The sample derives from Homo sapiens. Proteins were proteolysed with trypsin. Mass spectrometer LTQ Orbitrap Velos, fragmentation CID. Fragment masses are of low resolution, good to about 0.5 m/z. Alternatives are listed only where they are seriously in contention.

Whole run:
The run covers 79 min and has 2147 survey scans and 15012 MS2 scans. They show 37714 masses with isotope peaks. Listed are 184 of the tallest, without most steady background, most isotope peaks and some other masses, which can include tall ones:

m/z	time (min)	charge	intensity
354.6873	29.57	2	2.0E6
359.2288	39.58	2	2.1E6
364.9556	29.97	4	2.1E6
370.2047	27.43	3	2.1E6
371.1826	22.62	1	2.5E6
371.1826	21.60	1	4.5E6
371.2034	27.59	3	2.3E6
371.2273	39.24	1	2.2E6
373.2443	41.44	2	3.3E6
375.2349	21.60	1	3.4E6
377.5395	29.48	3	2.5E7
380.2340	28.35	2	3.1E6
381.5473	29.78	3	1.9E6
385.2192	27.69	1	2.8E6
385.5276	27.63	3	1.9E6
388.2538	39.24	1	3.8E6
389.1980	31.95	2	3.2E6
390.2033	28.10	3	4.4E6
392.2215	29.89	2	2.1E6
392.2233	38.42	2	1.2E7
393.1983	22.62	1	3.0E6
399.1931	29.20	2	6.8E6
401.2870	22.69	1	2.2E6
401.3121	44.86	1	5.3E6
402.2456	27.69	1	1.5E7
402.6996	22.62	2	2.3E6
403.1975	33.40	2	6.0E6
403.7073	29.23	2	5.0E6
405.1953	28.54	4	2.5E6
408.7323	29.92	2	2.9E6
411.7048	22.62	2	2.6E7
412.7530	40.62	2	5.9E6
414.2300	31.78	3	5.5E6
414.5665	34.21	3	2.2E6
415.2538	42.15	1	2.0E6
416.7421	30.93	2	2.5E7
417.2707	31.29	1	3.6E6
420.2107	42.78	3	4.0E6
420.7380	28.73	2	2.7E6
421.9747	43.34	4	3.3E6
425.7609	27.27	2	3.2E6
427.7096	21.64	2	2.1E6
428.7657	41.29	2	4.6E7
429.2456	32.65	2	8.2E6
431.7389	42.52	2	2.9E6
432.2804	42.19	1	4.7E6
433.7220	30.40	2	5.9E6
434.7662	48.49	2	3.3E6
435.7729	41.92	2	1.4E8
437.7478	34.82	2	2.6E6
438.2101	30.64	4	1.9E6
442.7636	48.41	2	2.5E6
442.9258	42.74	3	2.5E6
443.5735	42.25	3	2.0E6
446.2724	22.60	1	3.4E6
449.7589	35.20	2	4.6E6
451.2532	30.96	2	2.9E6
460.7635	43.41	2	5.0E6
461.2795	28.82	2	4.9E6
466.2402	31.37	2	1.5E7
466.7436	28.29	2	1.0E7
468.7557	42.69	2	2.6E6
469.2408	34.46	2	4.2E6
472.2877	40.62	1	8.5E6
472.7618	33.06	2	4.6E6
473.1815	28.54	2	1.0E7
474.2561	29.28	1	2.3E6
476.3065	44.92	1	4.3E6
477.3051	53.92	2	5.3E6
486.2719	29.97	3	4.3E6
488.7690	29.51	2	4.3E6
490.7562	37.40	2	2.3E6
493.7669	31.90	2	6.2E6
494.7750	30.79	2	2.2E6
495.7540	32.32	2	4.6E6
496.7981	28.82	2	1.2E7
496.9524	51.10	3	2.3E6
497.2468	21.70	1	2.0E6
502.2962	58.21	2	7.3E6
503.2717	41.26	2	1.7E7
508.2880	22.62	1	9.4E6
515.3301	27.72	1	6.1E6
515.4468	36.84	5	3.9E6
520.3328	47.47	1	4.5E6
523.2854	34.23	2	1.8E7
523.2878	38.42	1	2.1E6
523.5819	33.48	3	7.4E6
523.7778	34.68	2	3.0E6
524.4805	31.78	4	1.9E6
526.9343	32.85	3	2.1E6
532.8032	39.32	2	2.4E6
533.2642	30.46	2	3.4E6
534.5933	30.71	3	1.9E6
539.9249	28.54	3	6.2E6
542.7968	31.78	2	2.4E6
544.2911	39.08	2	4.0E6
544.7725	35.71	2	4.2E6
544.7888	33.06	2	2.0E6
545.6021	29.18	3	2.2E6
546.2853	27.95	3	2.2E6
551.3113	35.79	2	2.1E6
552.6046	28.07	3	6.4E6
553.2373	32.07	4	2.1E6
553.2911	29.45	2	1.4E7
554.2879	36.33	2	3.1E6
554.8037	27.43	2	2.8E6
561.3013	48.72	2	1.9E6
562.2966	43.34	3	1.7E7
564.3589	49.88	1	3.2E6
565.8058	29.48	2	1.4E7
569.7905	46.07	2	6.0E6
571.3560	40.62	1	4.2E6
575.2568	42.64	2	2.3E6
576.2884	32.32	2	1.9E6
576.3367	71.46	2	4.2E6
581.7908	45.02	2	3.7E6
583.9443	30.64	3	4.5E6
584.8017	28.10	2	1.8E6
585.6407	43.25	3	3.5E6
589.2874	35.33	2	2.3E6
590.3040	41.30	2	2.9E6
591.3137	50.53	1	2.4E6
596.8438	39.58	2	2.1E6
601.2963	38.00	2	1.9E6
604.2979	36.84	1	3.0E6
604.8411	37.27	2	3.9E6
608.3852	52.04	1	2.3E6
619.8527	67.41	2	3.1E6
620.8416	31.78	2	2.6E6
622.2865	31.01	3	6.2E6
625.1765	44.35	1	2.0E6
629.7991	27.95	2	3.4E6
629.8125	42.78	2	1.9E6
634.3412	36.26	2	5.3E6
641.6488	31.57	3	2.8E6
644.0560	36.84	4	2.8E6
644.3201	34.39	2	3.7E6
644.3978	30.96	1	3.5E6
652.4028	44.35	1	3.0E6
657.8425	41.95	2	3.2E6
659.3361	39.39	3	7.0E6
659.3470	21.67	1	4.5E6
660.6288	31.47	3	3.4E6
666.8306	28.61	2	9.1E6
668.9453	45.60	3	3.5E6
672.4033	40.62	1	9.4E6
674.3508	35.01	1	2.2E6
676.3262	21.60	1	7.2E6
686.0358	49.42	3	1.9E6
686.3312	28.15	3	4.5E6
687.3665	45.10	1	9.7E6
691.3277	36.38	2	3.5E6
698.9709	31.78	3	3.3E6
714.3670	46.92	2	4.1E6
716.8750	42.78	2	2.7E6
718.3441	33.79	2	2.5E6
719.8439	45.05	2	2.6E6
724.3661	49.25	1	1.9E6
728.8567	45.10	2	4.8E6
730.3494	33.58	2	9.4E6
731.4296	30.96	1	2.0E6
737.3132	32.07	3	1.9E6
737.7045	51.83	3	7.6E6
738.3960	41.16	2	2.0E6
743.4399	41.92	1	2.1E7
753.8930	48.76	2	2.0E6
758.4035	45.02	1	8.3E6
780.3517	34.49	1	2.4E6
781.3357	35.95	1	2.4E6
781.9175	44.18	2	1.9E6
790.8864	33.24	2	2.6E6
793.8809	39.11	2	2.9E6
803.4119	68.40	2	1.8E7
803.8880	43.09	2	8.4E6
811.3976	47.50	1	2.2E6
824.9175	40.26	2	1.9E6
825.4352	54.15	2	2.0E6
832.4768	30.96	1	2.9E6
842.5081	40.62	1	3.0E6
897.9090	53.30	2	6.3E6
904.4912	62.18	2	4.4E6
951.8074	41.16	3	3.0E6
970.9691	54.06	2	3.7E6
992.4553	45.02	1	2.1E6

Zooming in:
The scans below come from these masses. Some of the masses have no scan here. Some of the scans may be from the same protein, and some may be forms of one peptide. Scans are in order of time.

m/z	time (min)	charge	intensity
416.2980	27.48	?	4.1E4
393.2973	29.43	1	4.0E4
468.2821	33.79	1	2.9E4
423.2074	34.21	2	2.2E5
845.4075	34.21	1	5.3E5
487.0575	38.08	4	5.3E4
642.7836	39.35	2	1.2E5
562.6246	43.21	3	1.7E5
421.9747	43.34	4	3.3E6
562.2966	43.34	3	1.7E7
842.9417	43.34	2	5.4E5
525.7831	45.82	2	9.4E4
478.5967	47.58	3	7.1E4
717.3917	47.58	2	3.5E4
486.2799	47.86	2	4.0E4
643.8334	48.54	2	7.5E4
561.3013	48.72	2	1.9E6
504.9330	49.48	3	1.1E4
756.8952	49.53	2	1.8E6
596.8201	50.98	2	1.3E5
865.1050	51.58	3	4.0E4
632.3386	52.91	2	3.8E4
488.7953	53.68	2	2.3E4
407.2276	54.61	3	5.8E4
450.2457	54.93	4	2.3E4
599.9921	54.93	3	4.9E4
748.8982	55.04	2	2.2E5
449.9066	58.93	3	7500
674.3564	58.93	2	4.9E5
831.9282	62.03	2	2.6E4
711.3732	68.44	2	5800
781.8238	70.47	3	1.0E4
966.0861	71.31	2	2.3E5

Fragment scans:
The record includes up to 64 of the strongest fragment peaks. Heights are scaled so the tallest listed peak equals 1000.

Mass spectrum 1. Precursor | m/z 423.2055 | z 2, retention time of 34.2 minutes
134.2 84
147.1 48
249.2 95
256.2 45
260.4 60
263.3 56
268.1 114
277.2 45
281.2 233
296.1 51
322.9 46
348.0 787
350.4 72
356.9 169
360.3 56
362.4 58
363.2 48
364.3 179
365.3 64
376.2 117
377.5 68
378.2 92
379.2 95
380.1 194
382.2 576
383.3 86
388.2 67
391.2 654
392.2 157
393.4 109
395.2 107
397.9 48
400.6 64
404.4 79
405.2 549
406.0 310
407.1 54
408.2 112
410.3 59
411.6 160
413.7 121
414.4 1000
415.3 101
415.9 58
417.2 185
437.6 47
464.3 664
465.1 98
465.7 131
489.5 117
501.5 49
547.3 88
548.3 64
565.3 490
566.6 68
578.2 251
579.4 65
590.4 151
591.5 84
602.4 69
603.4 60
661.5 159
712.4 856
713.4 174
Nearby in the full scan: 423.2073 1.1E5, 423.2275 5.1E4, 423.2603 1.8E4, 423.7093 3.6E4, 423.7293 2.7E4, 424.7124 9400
Peak identities:
ion	m/z
y(1)	134.2
b(3)	268.1
y(2)	281.2
y(3)	382.2
y(3)+i	383.3
p-H2O^2	414.4
b(5)	464.3
b(6)-H2O	547.3
b(6)	565.3
y(5)	578.2
b(7)	712.4
b(7)+i	713.4
Shortlist:
1) VPAPVTM(+15.99)D - 98%

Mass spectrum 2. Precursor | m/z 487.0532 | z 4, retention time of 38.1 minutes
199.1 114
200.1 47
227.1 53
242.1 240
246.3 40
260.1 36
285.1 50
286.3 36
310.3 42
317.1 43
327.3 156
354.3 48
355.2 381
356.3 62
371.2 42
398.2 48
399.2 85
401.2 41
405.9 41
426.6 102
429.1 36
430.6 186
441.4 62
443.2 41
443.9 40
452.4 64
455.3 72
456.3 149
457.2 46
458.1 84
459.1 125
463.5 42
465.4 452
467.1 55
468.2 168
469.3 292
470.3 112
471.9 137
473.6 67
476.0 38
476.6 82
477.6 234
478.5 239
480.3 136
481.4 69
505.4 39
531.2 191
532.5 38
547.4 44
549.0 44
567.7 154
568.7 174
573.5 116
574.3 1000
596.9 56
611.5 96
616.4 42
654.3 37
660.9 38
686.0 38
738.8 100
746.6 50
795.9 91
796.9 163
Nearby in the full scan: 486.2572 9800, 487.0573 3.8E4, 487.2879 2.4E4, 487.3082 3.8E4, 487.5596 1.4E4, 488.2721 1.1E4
Peak identities: none
Shortlist: unassigned

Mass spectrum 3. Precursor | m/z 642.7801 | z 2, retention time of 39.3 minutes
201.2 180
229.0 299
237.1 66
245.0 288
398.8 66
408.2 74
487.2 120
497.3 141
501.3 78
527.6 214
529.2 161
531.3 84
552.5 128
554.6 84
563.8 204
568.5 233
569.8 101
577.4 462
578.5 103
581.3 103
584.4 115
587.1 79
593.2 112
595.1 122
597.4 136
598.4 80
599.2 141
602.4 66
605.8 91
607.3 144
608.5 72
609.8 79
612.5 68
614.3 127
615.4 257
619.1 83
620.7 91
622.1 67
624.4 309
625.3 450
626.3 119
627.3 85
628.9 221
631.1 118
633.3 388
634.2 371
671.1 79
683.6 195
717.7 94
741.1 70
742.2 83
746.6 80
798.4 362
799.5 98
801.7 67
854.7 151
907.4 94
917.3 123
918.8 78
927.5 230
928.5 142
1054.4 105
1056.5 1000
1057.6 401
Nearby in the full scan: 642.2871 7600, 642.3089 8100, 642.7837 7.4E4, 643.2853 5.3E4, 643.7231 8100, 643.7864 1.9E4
Peak identities:
ion	m/z
a(2)	201.2
b(2)	229.0
b(4)	487.2
y(4)	497.3
y(5)	568.5
b(10)^2	577.4
b(5)-H2O or y(10)-H2O^2	584.4
b(5)	602.4
p-H2O^2	633.3
y(6)	683.6
y(7)	798.4
y(7)+i	799.5
b(8)	917.3
y(8)	927.5
y(8)+i	928.5
b(9)	1054.4
y(9)	1056.5
y(9)+i	1057.6
Shortlist:
1) VEEEDDAEHVL - 99%

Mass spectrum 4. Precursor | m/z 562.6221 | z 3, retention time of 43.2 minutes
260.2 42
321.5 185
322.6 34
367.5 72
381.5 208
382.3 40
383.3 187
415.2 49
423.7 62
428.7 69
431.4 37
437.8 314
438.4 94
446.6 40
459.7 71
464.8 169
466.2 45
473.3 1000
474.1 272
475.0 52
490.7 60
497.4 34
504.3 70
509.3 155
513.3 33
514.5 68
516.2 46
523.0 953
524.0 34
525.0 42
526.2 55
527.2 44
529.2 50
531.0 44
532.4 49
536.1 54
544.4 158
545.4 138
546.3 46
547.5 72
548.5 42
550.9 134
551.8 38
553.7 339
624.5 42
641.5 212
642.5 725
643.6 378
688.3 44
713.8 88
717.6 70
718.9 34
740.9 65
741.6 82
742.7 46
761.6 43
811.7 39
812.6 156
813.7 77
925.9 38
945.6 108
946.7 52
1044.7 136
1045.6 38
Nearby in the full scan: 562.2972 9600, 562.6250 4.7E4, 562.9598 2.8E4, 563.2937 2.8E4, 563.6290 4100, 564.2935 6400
Peak identities:
ion	m/z
b(6)^2 or b(10)^3	381.5
b(7)^2	437.8
b(8)^2	473.3
b(4)	504.3
b(9)^2	523.0
y(5)	545.4
y(5)+i	546.3
y(6)-H2O	624.5
y(6)	642.5
y(6)+i	643.6
b(13)^2	713.8
y(7)	741.6
y(7)+i	742.7
y(8)	812.6
y(8)+i	813.7
b(8)	945.6
b(8)+i	946.7
b(9)	1044.7
b(9)+i	1045.6
Shortlist:
1) NHDHQEIAVPVAN(+0.98)LK - 95%

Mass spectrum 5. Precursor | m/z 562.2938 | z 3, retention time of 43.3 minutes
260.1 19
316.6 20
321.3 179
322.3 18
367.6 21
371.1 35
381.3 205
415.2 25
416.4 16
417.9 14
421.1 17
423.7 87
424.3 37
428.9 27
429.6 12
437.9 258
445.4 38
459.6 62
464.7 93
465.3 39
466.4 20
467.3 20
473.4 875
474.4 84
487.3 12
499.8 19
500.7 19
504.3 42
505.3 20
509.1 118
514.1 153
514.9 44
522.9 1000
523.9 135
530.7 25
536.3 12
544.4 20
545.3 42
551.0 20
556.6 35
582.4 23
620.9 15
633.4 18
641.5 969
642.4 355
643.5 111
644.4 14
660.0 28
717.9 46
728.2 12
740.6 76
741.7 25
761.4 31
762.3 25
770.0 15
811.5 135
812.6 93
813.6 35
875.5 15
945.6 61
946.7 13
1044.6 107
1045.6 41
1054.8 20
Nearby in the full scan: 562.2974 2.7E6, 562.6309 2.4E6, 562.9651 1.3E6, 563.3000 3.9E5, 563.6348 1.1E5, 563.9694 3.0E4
Compared with scan 4, the neutral mass is about 0.98 Da lighter. Recurring here: scan 4's b(4), b(7)^2, b(8), b(8)^2, b(9) and b(9)^2.
Peak identities:
ion	m/z
y(6)^2	321.3
y(7)^2	371.1
b(6)^2 or b(10)^3	381.3
b(7)^2	437.9
y(4)	445.4
b(8)-H2O^2 or b(8)-NH3^2	464.7
b(8)^2	473.4
b(4)	504.3
b(9)-H2O^2 or b(14)^3	514.1
b(9)^2	522.9
y(5)	544.4
y(11)-H2O^2	582.4
y(6)	641.5
y(6)+i	642.4
y(12)^2	660.0
y(7)	740.6
y(7)+i	741.7
b(6)	761.4
y(8)	811.5
b(8)	945.6
b(8)+i	946.7
b(9)	1044.6
b(9)+i	1045.6
Shortlist:
1) NHDHQEIAVPVANLK - 99%

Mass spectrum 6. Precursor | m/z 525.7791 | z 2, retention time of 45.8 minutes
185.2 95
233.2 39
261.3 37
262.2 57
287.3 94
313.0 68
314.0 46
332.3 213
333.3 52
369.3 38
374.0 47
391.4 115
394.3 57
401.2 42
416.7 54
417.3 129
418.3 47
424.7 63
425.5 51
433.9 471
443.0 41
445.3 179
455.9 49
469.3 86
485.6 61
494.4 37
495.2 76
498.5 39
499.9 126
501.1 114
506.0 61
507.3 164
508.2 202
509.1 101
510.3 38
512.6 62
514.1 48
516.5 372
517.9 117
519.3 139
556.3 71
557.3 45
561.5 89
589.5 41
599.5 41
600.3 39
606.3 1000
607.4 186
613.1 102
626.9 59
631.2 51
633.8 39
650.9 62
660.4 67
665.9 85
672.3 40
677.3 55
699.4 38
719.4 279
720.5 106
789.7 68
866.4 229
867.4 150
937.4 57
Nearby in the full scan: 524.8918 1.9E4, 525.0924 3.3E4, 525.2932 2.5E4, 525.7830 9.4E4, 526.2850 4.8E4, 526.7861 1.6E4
Peak identities:
ion	m/z
b(2)	185.2
y(2)	262.2
b(3)	332.3
y(3)	391.4
a(4)	417.3
y(7)^2	433.9
b(4)	445.3
y(8)^2	469.3
p-H2O^2	516.5
y(4)	519.3
y(5)	606.3
y(5)+i	607.4
b(6)	660.4
y(6)	719.4
y(6)+i	720.5
y(7)	866.4
y(7)+i	867.4
y(8)	937.4
Shortlist:
1) LAFLSQESR - 99%

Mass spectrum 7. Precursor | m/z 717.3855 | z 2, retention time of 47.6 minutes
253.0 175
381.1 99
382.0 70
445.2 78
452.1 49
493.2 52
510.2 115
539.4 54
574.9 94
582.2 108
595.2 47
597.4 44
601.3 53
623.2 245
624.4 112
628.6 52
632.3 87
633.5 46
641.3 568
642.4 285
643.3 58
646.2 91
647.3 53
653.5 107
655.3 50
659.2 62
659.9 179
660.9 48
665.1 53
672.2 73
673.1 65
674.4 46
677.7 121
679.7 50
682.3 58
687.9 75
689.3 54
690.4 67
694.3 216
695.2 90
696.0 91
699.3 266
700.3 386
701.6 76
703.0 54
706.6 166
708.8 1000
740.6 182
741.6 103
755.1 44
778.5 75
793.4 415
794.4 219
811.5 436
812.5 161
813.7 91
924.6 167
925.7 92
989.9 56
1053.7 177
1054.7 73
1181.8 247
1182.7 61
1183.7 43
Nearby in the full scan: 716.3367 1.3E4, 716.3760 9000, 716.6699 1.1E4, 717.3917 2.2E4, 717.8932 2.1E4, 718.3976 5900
Against scan 5, the neutral mass is about 251.10 Da lighter. Shared peaks include scan 5's y(4), y(6), y(7), y(8) and y(12)^2. Moved by the same mass: scan 5's b(4) to 253.0 (b(2) here), b(6) to 510.2 (b(4) here), b(8) to 694.3 (b(6) here), b(9) to 793.4 (b(7) here).
Peak identities:
ion	m/z
b(2)	253.0
b(3)	381.1
y(4)	445.2
b(4)-NH3	493.2
b(4)	510.2
a(5)	595.2
b(5)	623.2
y(6)	641.3
y(6)+i	642.4
y(12)^2	659.9
b(6)	694.3
b(6)+i	695.2
p-H2O^2	708.8
y(7)	740.6
y(7)+i	741.6
b(7)	793.4
b(7)+i	794.4
y(8)	811.5
y(8)+i	812.5
y(9)	924.6
y(9)+i	925.7
y(10)	1053.7
y(10)+i	1054.7
y(11)	1181.8
y(11)+i	1182.7
Shortlist:
1) DHQEIAVPVANLK - 99%

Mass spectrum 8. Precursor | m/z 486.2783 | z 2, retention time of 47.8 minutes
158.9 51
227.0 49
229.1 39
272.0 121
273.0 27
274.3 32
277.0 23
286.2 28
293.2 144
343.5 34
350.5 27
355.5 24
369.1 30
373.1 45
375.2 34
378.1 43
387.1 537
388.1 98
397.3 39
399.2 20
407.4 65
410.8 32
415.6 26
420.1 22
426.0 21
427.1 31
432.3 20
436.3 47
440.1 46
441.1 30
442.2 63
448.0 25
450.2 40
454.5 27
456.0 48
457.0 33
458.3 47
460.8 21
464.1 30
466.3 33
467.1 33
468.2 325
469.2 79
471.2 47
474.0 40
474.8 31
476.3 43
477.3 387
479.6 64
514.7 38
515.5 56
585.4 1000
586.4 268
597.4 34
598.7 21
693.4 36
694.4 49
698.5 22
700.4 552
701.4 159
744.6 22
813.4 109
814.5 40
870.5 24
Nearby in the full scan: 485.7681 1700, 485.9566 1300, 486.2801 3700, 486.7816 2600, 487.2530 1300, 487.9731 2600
Peak identities:
ion	m/z
b(2)	158.9
b(3)	272.0
y(2)	274.3
y(5)^2	293.2
b(4)-H2O	369.1
y(3)	375.2
b(4)	387.1
b(4)+i	388.1
b(5)-H2O	466.3
y(4)-NH3	471.2
p-H2O^2	477.3
y(5)	585.4
y(5)+i	586.4
y(6)	700.4
y(6)+i	701.4
y(7)	813.4
y(7)+i	814.5
y(8)	870.5
Shortlist:
1) TGLDPLTVR - 99%

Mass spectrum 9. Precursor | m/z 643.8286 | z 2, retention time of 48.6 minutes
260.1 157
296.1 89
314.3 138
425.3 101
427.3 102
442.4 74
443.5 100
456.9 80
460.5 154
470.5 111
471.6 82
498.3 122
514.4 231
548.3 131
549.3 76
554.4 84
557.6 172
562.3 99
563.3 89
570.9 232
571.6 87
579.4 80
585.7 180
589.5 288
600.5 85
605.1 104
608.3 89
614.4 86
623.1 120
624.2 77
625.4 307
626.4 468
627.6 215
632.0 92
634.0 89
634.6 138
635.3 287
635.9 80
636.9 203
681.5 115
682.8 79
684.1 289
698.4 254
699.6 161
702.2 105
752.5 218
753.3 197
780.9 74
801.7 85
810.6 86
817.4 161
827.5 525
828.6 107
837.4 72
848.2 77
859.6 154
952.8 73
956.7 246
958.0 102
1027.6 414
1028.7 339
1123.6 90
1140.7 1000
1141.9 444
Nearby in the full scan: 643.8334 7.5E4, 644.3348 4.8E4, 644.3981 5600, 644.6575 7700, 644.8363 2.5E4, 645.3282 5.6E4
Peak identities:
ion	m/z
y(2)	260.1
y(3)-NH3	314.3
y(4)	460.5
b(4)	470.5
y(5)	589.5
b(6)-NH3	681.5
b(6)	698.4
y(7)	817.4
b(7)	827.5
b(7)+i	828.6
b(8)	956.7
b(9)	1027.6
b(9)+i	1028.7
b(10)-NH3	1123.6
b(10)	1140.7
b(10)+i	1141.9
Shortlist:
1) NKLNDLEEALQ - 99%

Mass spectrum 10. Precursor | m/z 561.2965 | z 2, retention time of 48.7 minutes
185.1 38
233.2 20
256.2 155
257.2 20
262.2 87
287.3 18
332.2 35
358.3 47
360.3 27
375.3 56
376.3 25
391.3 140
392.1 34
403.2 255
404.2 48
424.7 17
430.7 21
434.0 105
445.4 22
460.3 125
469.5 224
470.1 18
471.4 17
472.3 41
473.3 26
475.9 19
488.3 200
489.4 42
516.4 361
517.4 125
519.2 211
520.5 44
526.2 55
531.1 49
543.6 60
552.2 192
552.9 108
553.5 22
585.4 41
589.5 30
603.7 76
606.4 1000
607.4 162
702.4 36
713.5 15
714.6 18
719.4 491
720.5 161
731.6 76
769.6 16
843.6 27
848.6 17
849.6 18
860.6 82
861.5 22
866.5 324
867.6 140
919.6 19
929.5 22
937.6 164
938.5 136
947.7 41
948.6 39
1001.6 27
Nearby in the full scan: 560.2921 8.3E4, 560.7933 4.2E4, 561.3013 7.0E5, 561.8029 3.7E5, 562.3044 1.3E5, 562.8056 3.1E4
Relative to scan 6, this peptide measures about 71.03 Da heavier. Recurring here: that scan's y(3), y(4), y(5), y(6), y(7), y(7)^2, y(8) and y(8)^2. Moved by the same mass: that scan's b(2) to 256.2 (b(3) here), b(3) to 403.2 (b(4) here), b(4) to 516.4 (b(5) here), b(6) to 731.6 (b(7) here).
Peak identities:
ion	m/z
b(2)	185.1
b(3)	256.2
y(2)	262.2
y(6)^2	360.3
a(4)	375.3
y(3)	391.3
y(3)+i	392.1
b(4)	403.2
b(4)+i	404.2
y(7)^2	434.0
y(8)-H2O^2	460.3
y(8)^2	469.5
a(5)	488.3
b(5)	516.4
b(5)+i	517.4
y(4)	519.2
p-H2O^2	552.2
b(6)-H2O	585.4
y(5)	606.4
y(5)+i	607.4
y(6)-NH3	702.4
b(7)-H2O	713.5
y(6)	719.4
y(6)+i	720.5
b(7)	731.6
b(8)-NH3	843.6
b(8)	860.6
b(8)+i	861.5
y(7)	866.5
y(7)+i	867.6
b(9)-H2O	929.5
y(8)	937.6
b(9)	947.7
Shortlist:
1) ALAFLSQESR - 99%

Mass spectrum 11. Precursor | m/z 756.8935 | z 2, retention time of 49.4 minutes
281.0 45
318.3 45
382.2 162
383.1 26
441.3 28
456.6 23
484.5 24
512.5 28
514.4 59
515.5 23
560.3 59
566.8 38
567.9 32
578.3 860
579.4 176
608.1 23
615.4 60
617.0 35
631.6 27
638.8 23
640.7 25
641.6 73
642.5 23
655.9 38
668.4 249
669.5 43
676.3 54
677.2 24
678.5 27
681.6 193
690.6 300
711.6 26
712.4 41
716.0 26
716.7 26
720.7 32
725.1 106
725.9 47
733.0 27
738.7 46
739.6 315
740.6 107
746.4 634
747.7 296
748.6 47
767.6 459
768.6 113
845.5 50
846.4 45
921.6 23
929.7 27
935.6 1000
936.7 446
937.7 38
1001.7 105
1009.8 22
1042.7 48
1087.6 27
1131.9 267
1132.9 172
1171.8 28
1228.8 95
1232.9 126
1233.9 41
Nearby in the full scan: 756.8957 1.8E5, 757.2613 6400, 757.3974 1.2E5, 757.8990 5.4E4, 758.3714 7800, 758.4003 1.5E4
Relative to scan 1, the neutral mass is about 667.38 Da heavier. Shared peaks include that scan's y(2), y(3) and y(5). Shifted by that mass: scan 1's b(3) to 935.6 (b(11) here), b(5) to 1131.9 (b(13) here), b(6) to 1232.9 (b(14) here).
Peak identities:
ion	m/z
y(2)	281.0
y(3)	382.2
y(3)+i	383.1
a(7)	484.5
b(7)	512.5
y(5)-H2O	560.3
y(5)	578.3
y(5)+i	579.4
b(8)	668.4
b(8)+i	669.5
b(15)^2	690.6
y(7)	746.4
p-H2O^2	747.7
b(9)	767.6
b(9)+i	768.6
y(8)	845.5
b(11)	935.6
b(11)+i	936.7
y(9)	1001.7
b(13)	1131.9
b(13)+i	1132.9
y(11)	1171.8
y(12)	1228.8
b(14)	1232.9
b(14)+i	1233.9
Shortlist:
1) AGGVGGLRVPAPVTM(+15.99)D - 99%

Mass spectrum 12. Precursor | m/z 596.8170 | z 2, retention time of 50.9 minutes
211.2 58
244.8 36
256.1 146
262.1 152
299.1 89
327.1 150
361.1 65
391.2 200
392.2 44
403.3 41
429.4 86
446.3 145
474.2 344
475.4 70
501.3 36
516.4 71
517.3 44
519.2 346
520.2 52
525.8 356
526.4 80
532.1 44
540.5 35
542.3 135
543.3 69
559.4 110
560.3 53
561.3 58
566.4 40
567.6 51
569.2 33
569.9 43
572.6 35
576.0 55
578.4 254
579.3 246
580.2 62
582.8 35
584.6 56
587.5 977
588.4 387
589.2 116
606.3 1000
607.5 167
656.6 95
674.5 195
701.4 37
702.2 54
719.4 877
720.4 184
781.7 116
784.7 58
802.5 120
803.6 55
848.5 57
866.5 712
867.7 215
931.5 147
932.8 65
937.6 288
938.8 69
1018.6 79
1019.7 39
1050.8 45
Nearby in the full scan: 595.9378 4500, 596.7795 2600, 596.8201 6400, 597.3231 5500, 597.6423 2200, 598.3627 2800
Against scan 10, this peptide measures about 71.04 Da heavier. The peaks in common include scan 10's y(2), y(3), y(4), y(5), y(6), y(7) and y(8). Shifted by that mass: that scan's b(2) to 256.1 (b(3) here), b(3) to 327.1 (b(4) here), b(4) to 474.2 (b(5) here), b(5) to 587.5 (b(6) here), b(7) to 802.5 (b(8) here).
Peak identities:
ion	m/z
b(3)	256.1
y(2)	262.1
a(4)	299.1
b(4)	327.1
y(3)	391.2
y(3)+i	392.2
a(5)	446.3
b(5)	474.2
y(4)-H2O	501.3
y(4)	519.2
y(4)+i	520.2
y(9)^2	525.8
a(6)	559.4
b(6)	587.5
y(5)	606.3
b(7)	674.5
y(6)-H2O	701.4
y(6)	719.4
y(6)+i	720.4
b(8)	802.5
b(8)+i	803.6
y(7)-H2O	848.5
y(7)	866.5
b(9)	931.5
y(8)	937.6
y(8)+i	938.8
b(10)	1018.6
b(10)+i	1019.7
y(9)	1050.8
Shortlist:
1) AALAFLSQESR - 99%

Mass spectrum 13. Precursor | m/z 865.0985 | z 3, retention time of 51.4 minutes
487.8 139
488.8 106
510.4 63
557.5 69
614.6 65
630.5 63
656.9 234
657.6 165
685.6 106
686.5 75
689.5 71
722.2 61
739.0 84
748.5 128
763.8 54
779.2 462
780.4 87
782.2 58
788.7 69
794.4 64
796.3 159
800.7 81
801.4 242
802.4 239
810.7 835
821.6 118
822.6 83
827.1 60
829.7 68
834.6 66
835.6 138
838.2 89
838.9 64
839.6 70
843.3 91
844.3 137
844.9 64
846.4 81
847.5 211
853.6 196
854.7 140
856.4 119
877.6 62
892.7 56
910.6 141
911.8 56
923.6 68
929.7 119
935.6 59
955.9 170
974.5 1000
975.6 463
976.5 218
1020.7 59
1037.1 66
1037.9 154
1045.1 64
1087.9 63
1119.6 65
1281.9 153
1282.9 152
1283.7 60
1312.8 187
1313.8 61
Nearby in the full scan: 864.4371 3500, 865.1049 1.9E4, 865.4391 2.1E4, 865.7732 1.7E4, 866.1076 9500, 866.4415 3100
Peak identities:
ion	m/z
y(8)^2	487.8
y(11)^2	656.9
b(7)	685.6
y(13)^2	779.2
b(16)^2	810.7
b(9)-H2O	835.6
b(9)	853.6
y(7)	877.6
y(8)	974.5
y(8)+i	975.6
b(11)-NH3	1020.7
b(13)	1281.9
b(13)+i	1282.9
y(11)	1312.8
y(11)+i	1313.8
Shortlist:
1) KAGSVELPAPSPM(+15.99)PQLPPDTLEM(+15.99)R - 90%

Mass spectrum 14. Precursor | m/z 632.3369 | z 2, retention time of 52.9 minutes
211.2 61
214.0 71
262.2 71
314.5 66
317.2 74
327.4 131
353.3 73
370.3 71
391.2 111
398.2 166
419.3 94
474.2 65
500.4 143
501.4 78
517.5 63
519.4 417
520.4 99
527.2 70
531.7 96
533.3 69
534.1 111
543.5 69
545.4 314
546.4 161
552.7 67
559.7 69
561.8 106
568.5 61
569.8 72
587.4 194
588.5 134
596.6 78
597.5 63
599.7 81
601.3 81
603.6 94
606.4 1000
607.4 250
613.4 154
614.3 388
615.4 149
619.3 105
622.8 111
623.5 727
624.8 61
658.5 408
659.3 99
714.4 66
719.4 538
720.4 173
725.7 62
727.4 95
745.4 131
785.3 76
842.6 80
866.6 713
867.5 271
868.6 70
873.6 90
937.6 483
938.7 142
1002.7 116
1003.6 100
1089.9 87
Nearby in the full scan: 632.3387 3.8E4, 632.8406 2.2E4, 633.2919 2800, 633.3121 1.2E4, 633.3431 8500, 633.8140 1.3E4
Compared with scan 12, this peptide measures about 71.04 Da heavier. The peaks in common include that scan's y(2), y(3), y(4), y(5), y(6), y(7) and y(8). Shifted by that mass: that scan's b(3) to 327.4 (b(4) here), b(4) to 398.2 (b(5) here), b(5) to 545.4 (b(6) here), b(6) to 658.5 (b(7) here), b(7) to 745.4 (b(8) here).
Peak identities:
ion	m/z
b(3)	214.0
y(2)	262.2
b(4)	327.4
a(5)	370.3
y(3)	391.2
b(5)	398.2
y(4)	519.4
y(4)+i	520.4
b(6)	545.4
y(5)	606.4
y(5)+i	607.4
p-H2O^2	623.5
b(7)	658.5
b(7)+i	659.3
y(6)	719.4
y(6)+i	720.4
b(8)-H2O	727.4
b(8)	745.4
y(7)	866.6
y(7)+i	867.5
b(9)	873.6
y(8)	937.6
y(8)+i	938.7
b(10)	1002.7
b(11)	1089.9
Shortlist:
1) AAALAFLSQESR - 99%

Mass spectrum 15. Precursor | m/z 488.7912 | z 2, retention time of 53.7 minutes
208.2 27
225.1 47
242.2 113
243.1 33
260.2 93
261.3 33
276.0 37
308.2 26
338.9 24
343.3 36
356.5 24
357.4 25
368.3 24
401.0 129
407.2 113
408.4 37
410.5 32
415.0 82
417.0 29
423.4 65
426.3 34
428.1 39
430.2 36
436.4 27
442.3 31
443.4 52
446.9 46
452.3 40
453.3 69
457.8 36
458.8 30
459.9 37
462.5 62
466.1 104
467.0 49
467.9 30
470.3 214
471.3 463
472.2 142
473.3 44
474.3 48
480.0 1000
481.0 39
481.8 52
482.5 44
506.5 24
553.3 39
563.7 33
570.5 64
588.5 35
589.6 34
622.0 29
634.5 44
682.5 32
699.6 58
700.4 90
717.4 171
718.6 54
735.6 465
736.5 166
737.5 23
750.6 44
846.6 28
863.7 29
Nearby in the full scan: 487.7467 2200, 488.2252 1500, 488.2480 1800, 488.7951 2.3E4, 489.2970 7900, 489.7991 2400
Peak identities:
ion	m/z
b(2)-NH3	225.1
b(2)	242.2
y(2)	260.2
b(3)	343.3
y(3)	407.2
y(3)+i	408.4
b(4)-H2O	453.3
b(4)	471.3
b(4)+i	472.2
p-H2O^2	480.0
y(4)	506.5
b(5)-NH3	553.3
b(5)	570.5
y(5)	634.5
b(6)-NH3	700.4
b(6)	717.4
y(6)	735.6
y(6)+i	736.5
Shortlist:
1) LQTQVFKL - 99%

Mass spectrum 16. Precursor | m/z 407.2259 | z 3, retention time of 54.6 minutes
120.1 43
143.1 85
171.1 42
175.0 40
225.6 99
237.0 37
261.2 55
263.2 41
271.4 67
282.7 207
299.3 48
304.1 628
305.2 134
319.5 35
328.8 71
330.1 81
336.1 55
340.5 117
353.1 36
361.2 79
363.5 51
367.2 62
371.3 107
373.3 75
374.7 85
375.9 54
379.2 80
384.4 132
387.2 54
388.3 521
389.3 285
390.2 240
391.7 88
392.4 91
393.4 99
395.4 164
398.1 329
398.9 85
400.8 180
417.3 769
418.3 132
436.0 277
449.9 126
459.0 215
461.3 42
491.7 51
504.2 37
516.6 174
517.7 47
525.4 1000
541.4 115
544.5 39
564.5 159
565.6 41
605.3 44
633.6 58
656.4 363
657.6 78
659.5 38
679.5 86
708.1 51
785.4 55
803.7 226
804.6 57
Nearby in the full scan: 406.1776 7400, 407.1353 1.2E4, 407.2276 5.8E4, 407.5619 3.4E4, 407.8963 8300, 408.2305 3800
Peak identities:
ion	m/z
imm. F	120.1
a(2)	143.1
b(2)	171.1
y(4)^2	282.7
b(3)	299.3
y(2)	304.1
b(6)^2	328.8
y(5)^2	340.5
a(4)	384.4
y(9)^3	388.3
b(7)-H2O^2	393.4
b(4)-NH3	395.4
y(3)	417.3
y(3)+i	418.3
b(8)-H2O^2	449.9
b(8)^2	459.0
y(7)^2	461.3
y(8)^2	525.4
b(5)	541.4
y(4)	564.5
y(4)+i	565.6
b(6)	656.4
b(6)+i	657.6
y(5)	679.5
b(7)-H2O	785.4
b(7)	803.7
b(7)+i	804.6
Shortlist:
1) GLKIEDFLER - 99%

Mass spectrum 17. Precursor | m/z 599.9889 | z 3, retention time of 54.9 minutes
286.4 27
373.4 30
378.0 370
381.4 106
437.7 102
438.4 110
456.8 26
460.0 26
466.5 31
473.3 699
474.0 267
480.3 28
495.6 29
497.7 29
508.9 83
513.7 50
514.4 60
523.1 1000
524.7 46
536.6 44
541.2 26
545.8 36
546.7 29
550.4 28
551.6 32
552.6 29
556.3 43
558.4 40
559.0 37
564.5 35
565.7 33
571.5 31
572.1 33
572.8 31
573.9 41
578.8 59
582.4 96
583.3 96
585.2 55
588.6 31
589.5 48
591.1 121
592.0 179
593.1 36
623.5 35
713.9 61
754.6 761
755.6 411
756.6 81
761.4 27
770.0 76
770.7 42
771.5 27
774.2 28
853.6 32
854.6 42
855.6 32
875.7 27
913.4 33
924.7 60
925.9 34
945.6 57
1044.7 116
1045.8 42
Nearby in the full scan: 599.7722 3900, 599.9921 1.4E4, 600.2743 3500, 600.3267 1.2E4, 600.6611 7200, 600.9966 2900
Against scan 5, the neutral mass is about 113.09 Da heavier. Shared peaks include that scan's b(6), b(7)^2, b(8), b(8)^2, b(9) and b(9)^2. Shifted by that mass, divided by the ion's charge: scan 5's y(4) to 558.4 (y(5) here), y(6) to 754.6 (y(7) here), y(6)^2 to 378.0 (y(7)^2 here), y(7) to 853.6 (y(8) here), y(8) to 924.7 (y(9) here).
Peak identities:
ion	m/z
y(3)	373.4
y(7)^2	378.0
b(6)^2 or b(10)^3	381.4
b(7)^2	437.7
b(8)^2	473.3
b(9)^2	523.1
y(5)	558.4
b(10)^2	571.5
y(7)	754.6
y(7)+i	755.6
b(6)	761.4
b(14)^2	770.0
y(14)^2	774.2
y(8)	853.6
y(9)	924.7
y(9)+i	925.9
b(8)	945.6
b(9)	1044.7
b(9)+i	1045.8
Shortlist:
1) NHDHQEIAVPVANLKL - 99%

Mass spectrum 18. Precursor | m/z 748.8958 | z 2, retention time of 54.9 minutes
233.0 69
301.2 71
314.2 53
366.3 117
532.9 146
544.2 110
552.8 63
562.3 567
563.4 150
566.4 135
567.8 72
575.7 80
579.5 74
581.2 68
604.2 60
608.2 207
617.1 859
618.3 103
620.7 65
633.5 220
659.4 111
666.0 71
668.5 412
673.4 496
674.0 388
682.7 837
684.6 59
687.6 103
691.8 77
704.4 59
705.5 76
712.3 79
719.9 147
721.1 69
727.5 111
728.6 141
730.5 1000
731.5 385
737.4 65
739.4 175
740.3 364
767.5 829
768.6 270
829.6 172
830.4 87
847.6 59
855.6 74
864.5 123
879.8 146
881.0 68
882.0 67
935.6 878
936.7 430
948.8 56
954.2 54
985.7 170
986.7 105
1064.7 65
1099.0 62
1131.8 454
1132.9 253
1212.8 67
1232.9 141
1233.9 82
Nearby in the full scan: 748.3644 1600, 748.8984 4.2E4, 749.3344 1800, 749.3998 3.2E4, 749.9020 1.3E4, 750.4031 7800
Compared with scan 11, this peptide measures about 16.00 Da lighter. Recurring here: that scan's b(8), b(9), b(11), b(13) and b(14). Moved by the same mass, divided by the ion's charge: scan 11's b(15)^2 to 682.7, y(3) to 366.3, y(5) to 562.3, y(7) to 730.5, y(8) to 829.6.
Peak identities:
ion	m/z
y(3)	366.3
y(5)	562.3
y(5)+i	563.4
b(13)^2	566.4
b(14)^2	617.1
y(6)	633.5
b(8)	668.5
b(15)^2	682.7
y(7)	730.5
y(7)+i	731.5
p-H2O^2	740.3
b(9)	767.5
b(9)+i	768.6
y(8)	829.6
y(8)+i	830.4
b(10)-NH3	847.6
b(10)	864.5
b(11)	935.6
b(11)+i	936.7
y(9)	985.7
y(9)+i	986.7
b(13)	1131.8
b(13)+i	1132.9
y(12)	1212.8
b(14)	1232.9
b(14)+i	1233.9
Shortlist:
1) AGGVGGLRVPAPVTMD - 99%

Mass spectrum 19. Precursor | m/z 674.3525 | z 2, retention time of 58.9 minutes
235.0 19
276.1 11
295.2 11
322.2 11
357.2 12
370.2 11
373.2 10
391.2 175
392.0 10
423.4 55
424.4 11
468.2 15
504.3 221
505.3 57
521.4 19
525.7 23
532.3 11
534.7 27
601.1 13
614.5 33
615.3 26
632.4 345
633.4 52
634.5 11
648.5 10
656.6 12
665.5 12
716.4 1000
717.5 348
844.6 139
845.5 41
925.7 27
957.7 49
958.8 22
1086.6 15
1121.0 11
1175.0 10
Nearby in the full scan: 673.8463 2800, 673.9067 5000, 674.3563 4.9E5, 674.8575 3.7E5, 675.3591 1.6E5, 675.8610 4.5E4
Peak identities:
ion	m/z
b(3)	391.2
b(3)+i	392.0
y(3)	423.4
y(3)+i	424.4
b(4)	504.3
b(5)-H2O	614.5
b(5)	632.4
b(5)+i	633.4
y(6)	716.4
y(6)+i	717.5
y(7)	844.6
y(7)+i	845.5
b(8)	925.7
y(8)	957.7
y(8)+i	958.8
Shortlist:
1) DFQLQPPVTFR - 99%

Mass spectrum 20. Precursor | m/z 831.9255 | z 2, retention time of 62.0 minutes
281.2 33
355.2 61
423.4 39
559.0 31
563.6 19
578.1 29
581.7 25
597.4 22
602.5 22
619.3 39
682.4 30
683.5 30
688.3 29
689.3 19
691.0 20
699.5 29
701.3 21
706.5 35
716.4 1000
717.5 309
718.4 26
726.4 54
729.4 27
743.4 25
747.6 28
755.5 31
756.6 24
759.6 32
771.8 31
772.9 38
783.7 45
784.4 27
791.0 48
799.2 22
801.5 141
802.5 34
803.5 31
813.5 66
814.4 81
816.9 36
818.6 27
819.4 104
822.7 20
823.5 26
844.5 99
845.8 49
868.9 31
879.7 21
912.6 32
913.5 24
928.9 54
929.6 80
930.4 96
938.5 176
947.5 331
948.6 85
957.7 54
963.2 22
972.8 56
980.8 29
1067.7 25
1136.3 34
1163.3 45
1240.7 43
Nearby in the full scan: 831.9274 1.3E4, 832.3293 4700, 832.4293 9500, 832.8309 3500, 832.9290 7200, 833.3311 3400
Against scan 19, the neutral mass is about 315.15 Da heavier. The peaks in common include scan 19's y(3), y(6), y(7) and y(8). Shifted by that mass: that scan's b(3) to 706.5 (b(6) here), b(4) to 819.4 (b(7) here), b(5) to 947.5 (b(8) here), b(8) to 1240.7 (b(11) here).
Peak identities:
ion	m/z
y(3)	423.4
y(5)	619.3
b(6)-H2O	688.3
y(6)-NH3	699.5
b(6)	706.5
y(6)	716.4
y(6)+i	717.5
b(7)-H2O	801.5
b(7)	819.4
y(7)	844.5
b(8)-H2O	929.6
b(8)-NH3	930.4
b(8)	947.5
b(8)+i	948.6
y(8)	957.7
y(9)-H2O	1067.7
b(11)	1240.7
Shortlist:
1) SLDDFQLQPPVTFR - 90%

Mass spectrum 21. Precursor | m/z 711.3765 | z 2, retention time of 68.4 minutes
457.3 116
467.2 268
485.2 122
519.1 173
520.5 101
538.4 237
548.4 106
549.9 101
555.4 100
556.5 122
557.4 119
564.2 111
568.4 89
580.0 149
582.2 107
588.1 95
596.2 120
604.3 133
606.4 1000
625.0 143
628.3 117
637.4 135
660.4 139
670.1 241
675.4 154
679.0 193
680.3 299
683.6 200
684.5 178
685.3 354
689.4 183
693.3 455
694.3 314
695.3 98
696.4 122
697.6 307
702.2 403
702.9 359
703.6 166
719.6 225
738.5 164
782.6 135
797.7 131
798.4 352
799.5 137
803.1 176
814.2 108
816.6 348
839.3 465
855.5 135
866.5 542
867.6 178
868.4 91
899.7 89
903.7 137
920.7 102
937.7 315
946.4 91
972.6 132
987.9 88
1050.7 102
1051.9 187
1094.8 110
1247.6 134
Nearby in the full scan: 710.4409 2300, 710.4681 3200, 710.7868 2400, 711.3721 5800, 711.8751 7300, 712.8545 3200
Against scan 14, the neutral mass is about 158.08 Da heavier. Shared peaks include that scan's y(5), y(6), y(7) and y(8). Moved by the same mass: scan 14's b(5) to 556.5 (b(7) here), b(6) to 703.6 (b(8) here), b(7) to 816.6 (b(9) here), b(8) to 903.7 (b(10) here), b(11) to 1247.6 (b(13) here).
Peak identities:
ion	m/z
a(6)	457.3
b(7)-H2O	538.4
b(7)	556.5
y(5)	606.4
p-H2O^2	702.2
b(8)	703.6
y(6)	719.6
b(9)	816.6
y(7)	866.5
y(7)+i	867.6
b(10)	903.7
y(8)	937.7
y(9)	1050.7
b(13)	1247.6
Shortlist:
1) GTAAALAFLSQESR - 99%

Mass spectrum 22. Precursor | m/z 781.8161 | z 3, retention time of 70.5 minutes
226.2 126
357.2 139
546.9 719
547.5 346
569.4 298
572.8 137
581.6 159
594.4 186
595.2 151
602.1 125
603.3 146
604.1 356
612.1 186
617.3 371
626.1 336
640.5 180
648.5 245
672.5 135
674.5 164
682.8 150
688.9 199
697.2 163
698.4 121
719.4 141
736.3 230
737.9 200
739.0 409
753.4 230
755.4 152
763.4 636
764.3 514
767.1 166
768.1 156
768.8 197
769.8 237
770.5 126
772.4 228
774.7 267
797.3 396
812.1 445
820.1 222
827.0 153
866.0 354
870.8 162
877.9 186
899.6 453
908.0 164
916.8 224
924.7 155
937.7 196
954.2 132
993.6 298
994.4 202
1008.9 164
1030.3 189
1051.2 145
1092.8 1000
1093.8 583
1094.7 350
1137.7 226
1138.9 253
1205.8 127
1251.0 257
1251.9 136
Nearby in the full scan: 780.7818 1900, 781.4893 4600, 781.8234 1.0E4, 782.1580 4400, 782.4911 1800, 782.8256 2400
Peak identities:
ion	m/z
y(2)-H2O	226.2
y(3)	357.2
y(10)^2	546.9
y(5) or b(12)^2	569.4
y(11)^2	603.3
b(13)^2	626.1
y(6)	640.5
b(14)^2	674.5
y(17)^2	866.0
y(18)^2	916.8
b(9)	924.7
b(20)^2	993.6
y(20)^2	1030.3
y(10)	1092.8
y(10)+i	1093.8
b(12)	1137.7
y(11)	1205.8
b(13)	1251.0
b(13)+i	1251.9
Shortlist:
1) LLGKVTIAQGGVLPNIQAVLLPK via the M+1 peak - 85%

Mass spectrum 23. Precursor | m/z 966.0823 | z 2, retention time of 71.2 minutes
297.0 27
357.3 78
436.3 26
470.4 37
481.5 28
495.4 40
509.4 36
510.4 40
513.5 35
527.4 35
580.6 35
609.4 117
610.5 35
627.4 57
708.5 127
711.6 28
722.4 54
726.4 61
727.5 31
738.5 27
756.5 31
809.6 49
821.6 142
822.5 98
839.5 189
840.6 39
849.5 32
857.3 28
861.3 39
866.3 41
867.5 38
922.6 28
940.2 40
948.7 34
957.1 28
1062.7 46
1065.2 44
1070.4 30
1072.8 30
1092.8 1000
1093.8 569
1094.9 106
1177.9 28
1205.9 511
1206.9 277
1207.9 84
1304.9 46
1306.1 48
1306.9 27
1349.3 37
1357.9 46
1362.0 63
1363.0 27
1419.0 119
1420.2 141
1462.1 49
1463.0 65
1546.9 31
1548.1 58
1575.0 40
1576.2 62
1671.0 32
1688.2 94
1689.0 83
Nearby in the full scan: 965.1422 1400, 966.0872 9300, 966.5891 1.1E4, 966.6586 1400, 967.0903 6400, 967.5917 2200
Peak identities:
ion	m/z
y(4)	470.4
b(5)-H2O	495.4
b(5)	513.5
b(7)-H2O	609.4
b(7)	627.4
b(8)-H2O	708.5
b(8)	726.4
b(8)+i	727.5
y(16)^2	809.6
b(9)-H2O	821.6
b(9)	839.5
b(9)+i	840.6
y(17)^2	866.3
y(10)	1092.8
y(10)+i	1093.8
y(11)	1205.9
y(11)+i	1206.9
y(12)	1304.9
y(13)	1362.0
y(13)+i	1363.0
y(14)	1419.0
b(16)	1575.0
b(17)-NH3	1671.0
b(17)	1688.2
b(17)+i	1689.0
Shortlist:
1) VTIAQGGVLPNIQAVLLPK - 99%

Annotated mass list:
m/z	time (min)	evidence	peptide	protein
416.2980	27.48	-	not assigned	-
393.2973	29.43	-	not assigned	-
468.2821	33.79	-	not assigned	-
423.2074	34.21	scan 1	VPAPVTM(+15.99)D	NPM3
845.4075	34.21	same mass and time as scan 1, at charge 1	VPAPVTM(+15.99)D	NPM3
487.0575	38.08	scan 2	not assigned	-
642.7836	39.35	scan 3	VEEEDDAEHVL	NPM3
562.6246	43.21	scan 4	NHDHQEIAVPVAN(+0.98)LK	NPM3
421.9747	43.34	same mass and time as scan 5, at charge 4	NHDHQEIAVPVANLK	NPM3
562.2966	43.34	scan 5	NHDHQEIAVPVANLK	NPM3
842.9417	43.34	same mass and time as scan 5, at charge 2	NHDHQEIAVPVANLK	NPM3
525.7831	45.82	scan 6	LAFLSQESR	NPM3
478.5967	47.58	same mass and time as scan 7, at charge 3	DHQEIAVPVANLK	NPM3
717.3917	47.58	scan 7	DHQEIAVPVANLK	NPM3
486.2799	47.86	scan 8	TGLDPLTVR	RPP25L
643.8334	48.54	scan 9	NKLNDLEEALQ	KRT2 (or a close relative), a contaminant
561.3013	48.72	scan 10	ALAFLSQESR	NPM3
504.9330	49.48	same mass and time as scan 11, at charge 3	AGGVGGLRVPAPVTM(+15.99)D	NPM3
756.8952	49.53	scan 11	AGGVGGLRVPAPVTM(+15.99)D	NPM3
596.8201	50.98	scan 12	AALAFLSQESR	NPM3
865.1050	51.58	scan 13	KAGSVELPAPSPM(+15.99)PQLPPDTLEM(+15.99)R	RPP25L
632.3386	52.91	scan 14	AAALAFLSQESR	NPM3
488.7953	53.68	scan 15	LQTQVFKL	RPS9
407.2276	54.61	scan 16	GLKIEDFLER	RPS9
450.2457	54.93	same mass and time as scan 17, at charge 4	NHDHQEIAVPVANLKL	NPM3
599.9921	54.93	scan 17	NHDHQEIAVPVANLKL	NPM3
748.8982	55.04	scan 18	AGGVGGLRVPAPVTMD	NPM3
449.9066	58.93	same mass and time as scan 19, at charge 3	DFQLQPPVTFR	NPM3
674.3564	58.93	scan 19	DFQLQPPVTFR	NPM3
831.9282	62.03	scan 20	SLDDFQLQPPVTFR	NPM3
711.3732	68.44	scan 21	GTAAALAFLSQESR	NPM3
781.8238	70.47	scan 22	LLGKVTIAQGGVLPNIQAVLLPK via the M+1 peak	H2AC7 (or a close relative)
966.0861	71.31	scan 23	VTIAQGGVLPNIQAVLLPK	H2AC7 (or a close relative)

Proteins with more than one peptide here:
- Scans 1, 3, 4, 5, 6, 7, 10, 11, 12, 14, 17, 18, 19, 20 and 21: 13 peptides of Nucleoplasmin-3 (NPM3, O75607). These scans cover residues 4-17, 20-35, 54-64, 88-103 and 110-123 of its 178 residues.
- Scans 8 and 13: 2 peptides of Ribonuclease P protein subunit p25-like protein (RPP25L, Q8N5L8). These scans cover residues 6-29 and 103-111 of its 163 residues.
- Scans 15 and 16: 2 peptides of Small ribosomal subunit protein uS4 (RPS9, P46781). These scans cover residues 99-108 and 110-117 of its 194 residues.
- Scans 22 and 23: 2 peptides of Histone H2A type 1-D (H2AC7, P20671). These scans cover residues 97-119 of its 130 residues. Each could also come from a close relative.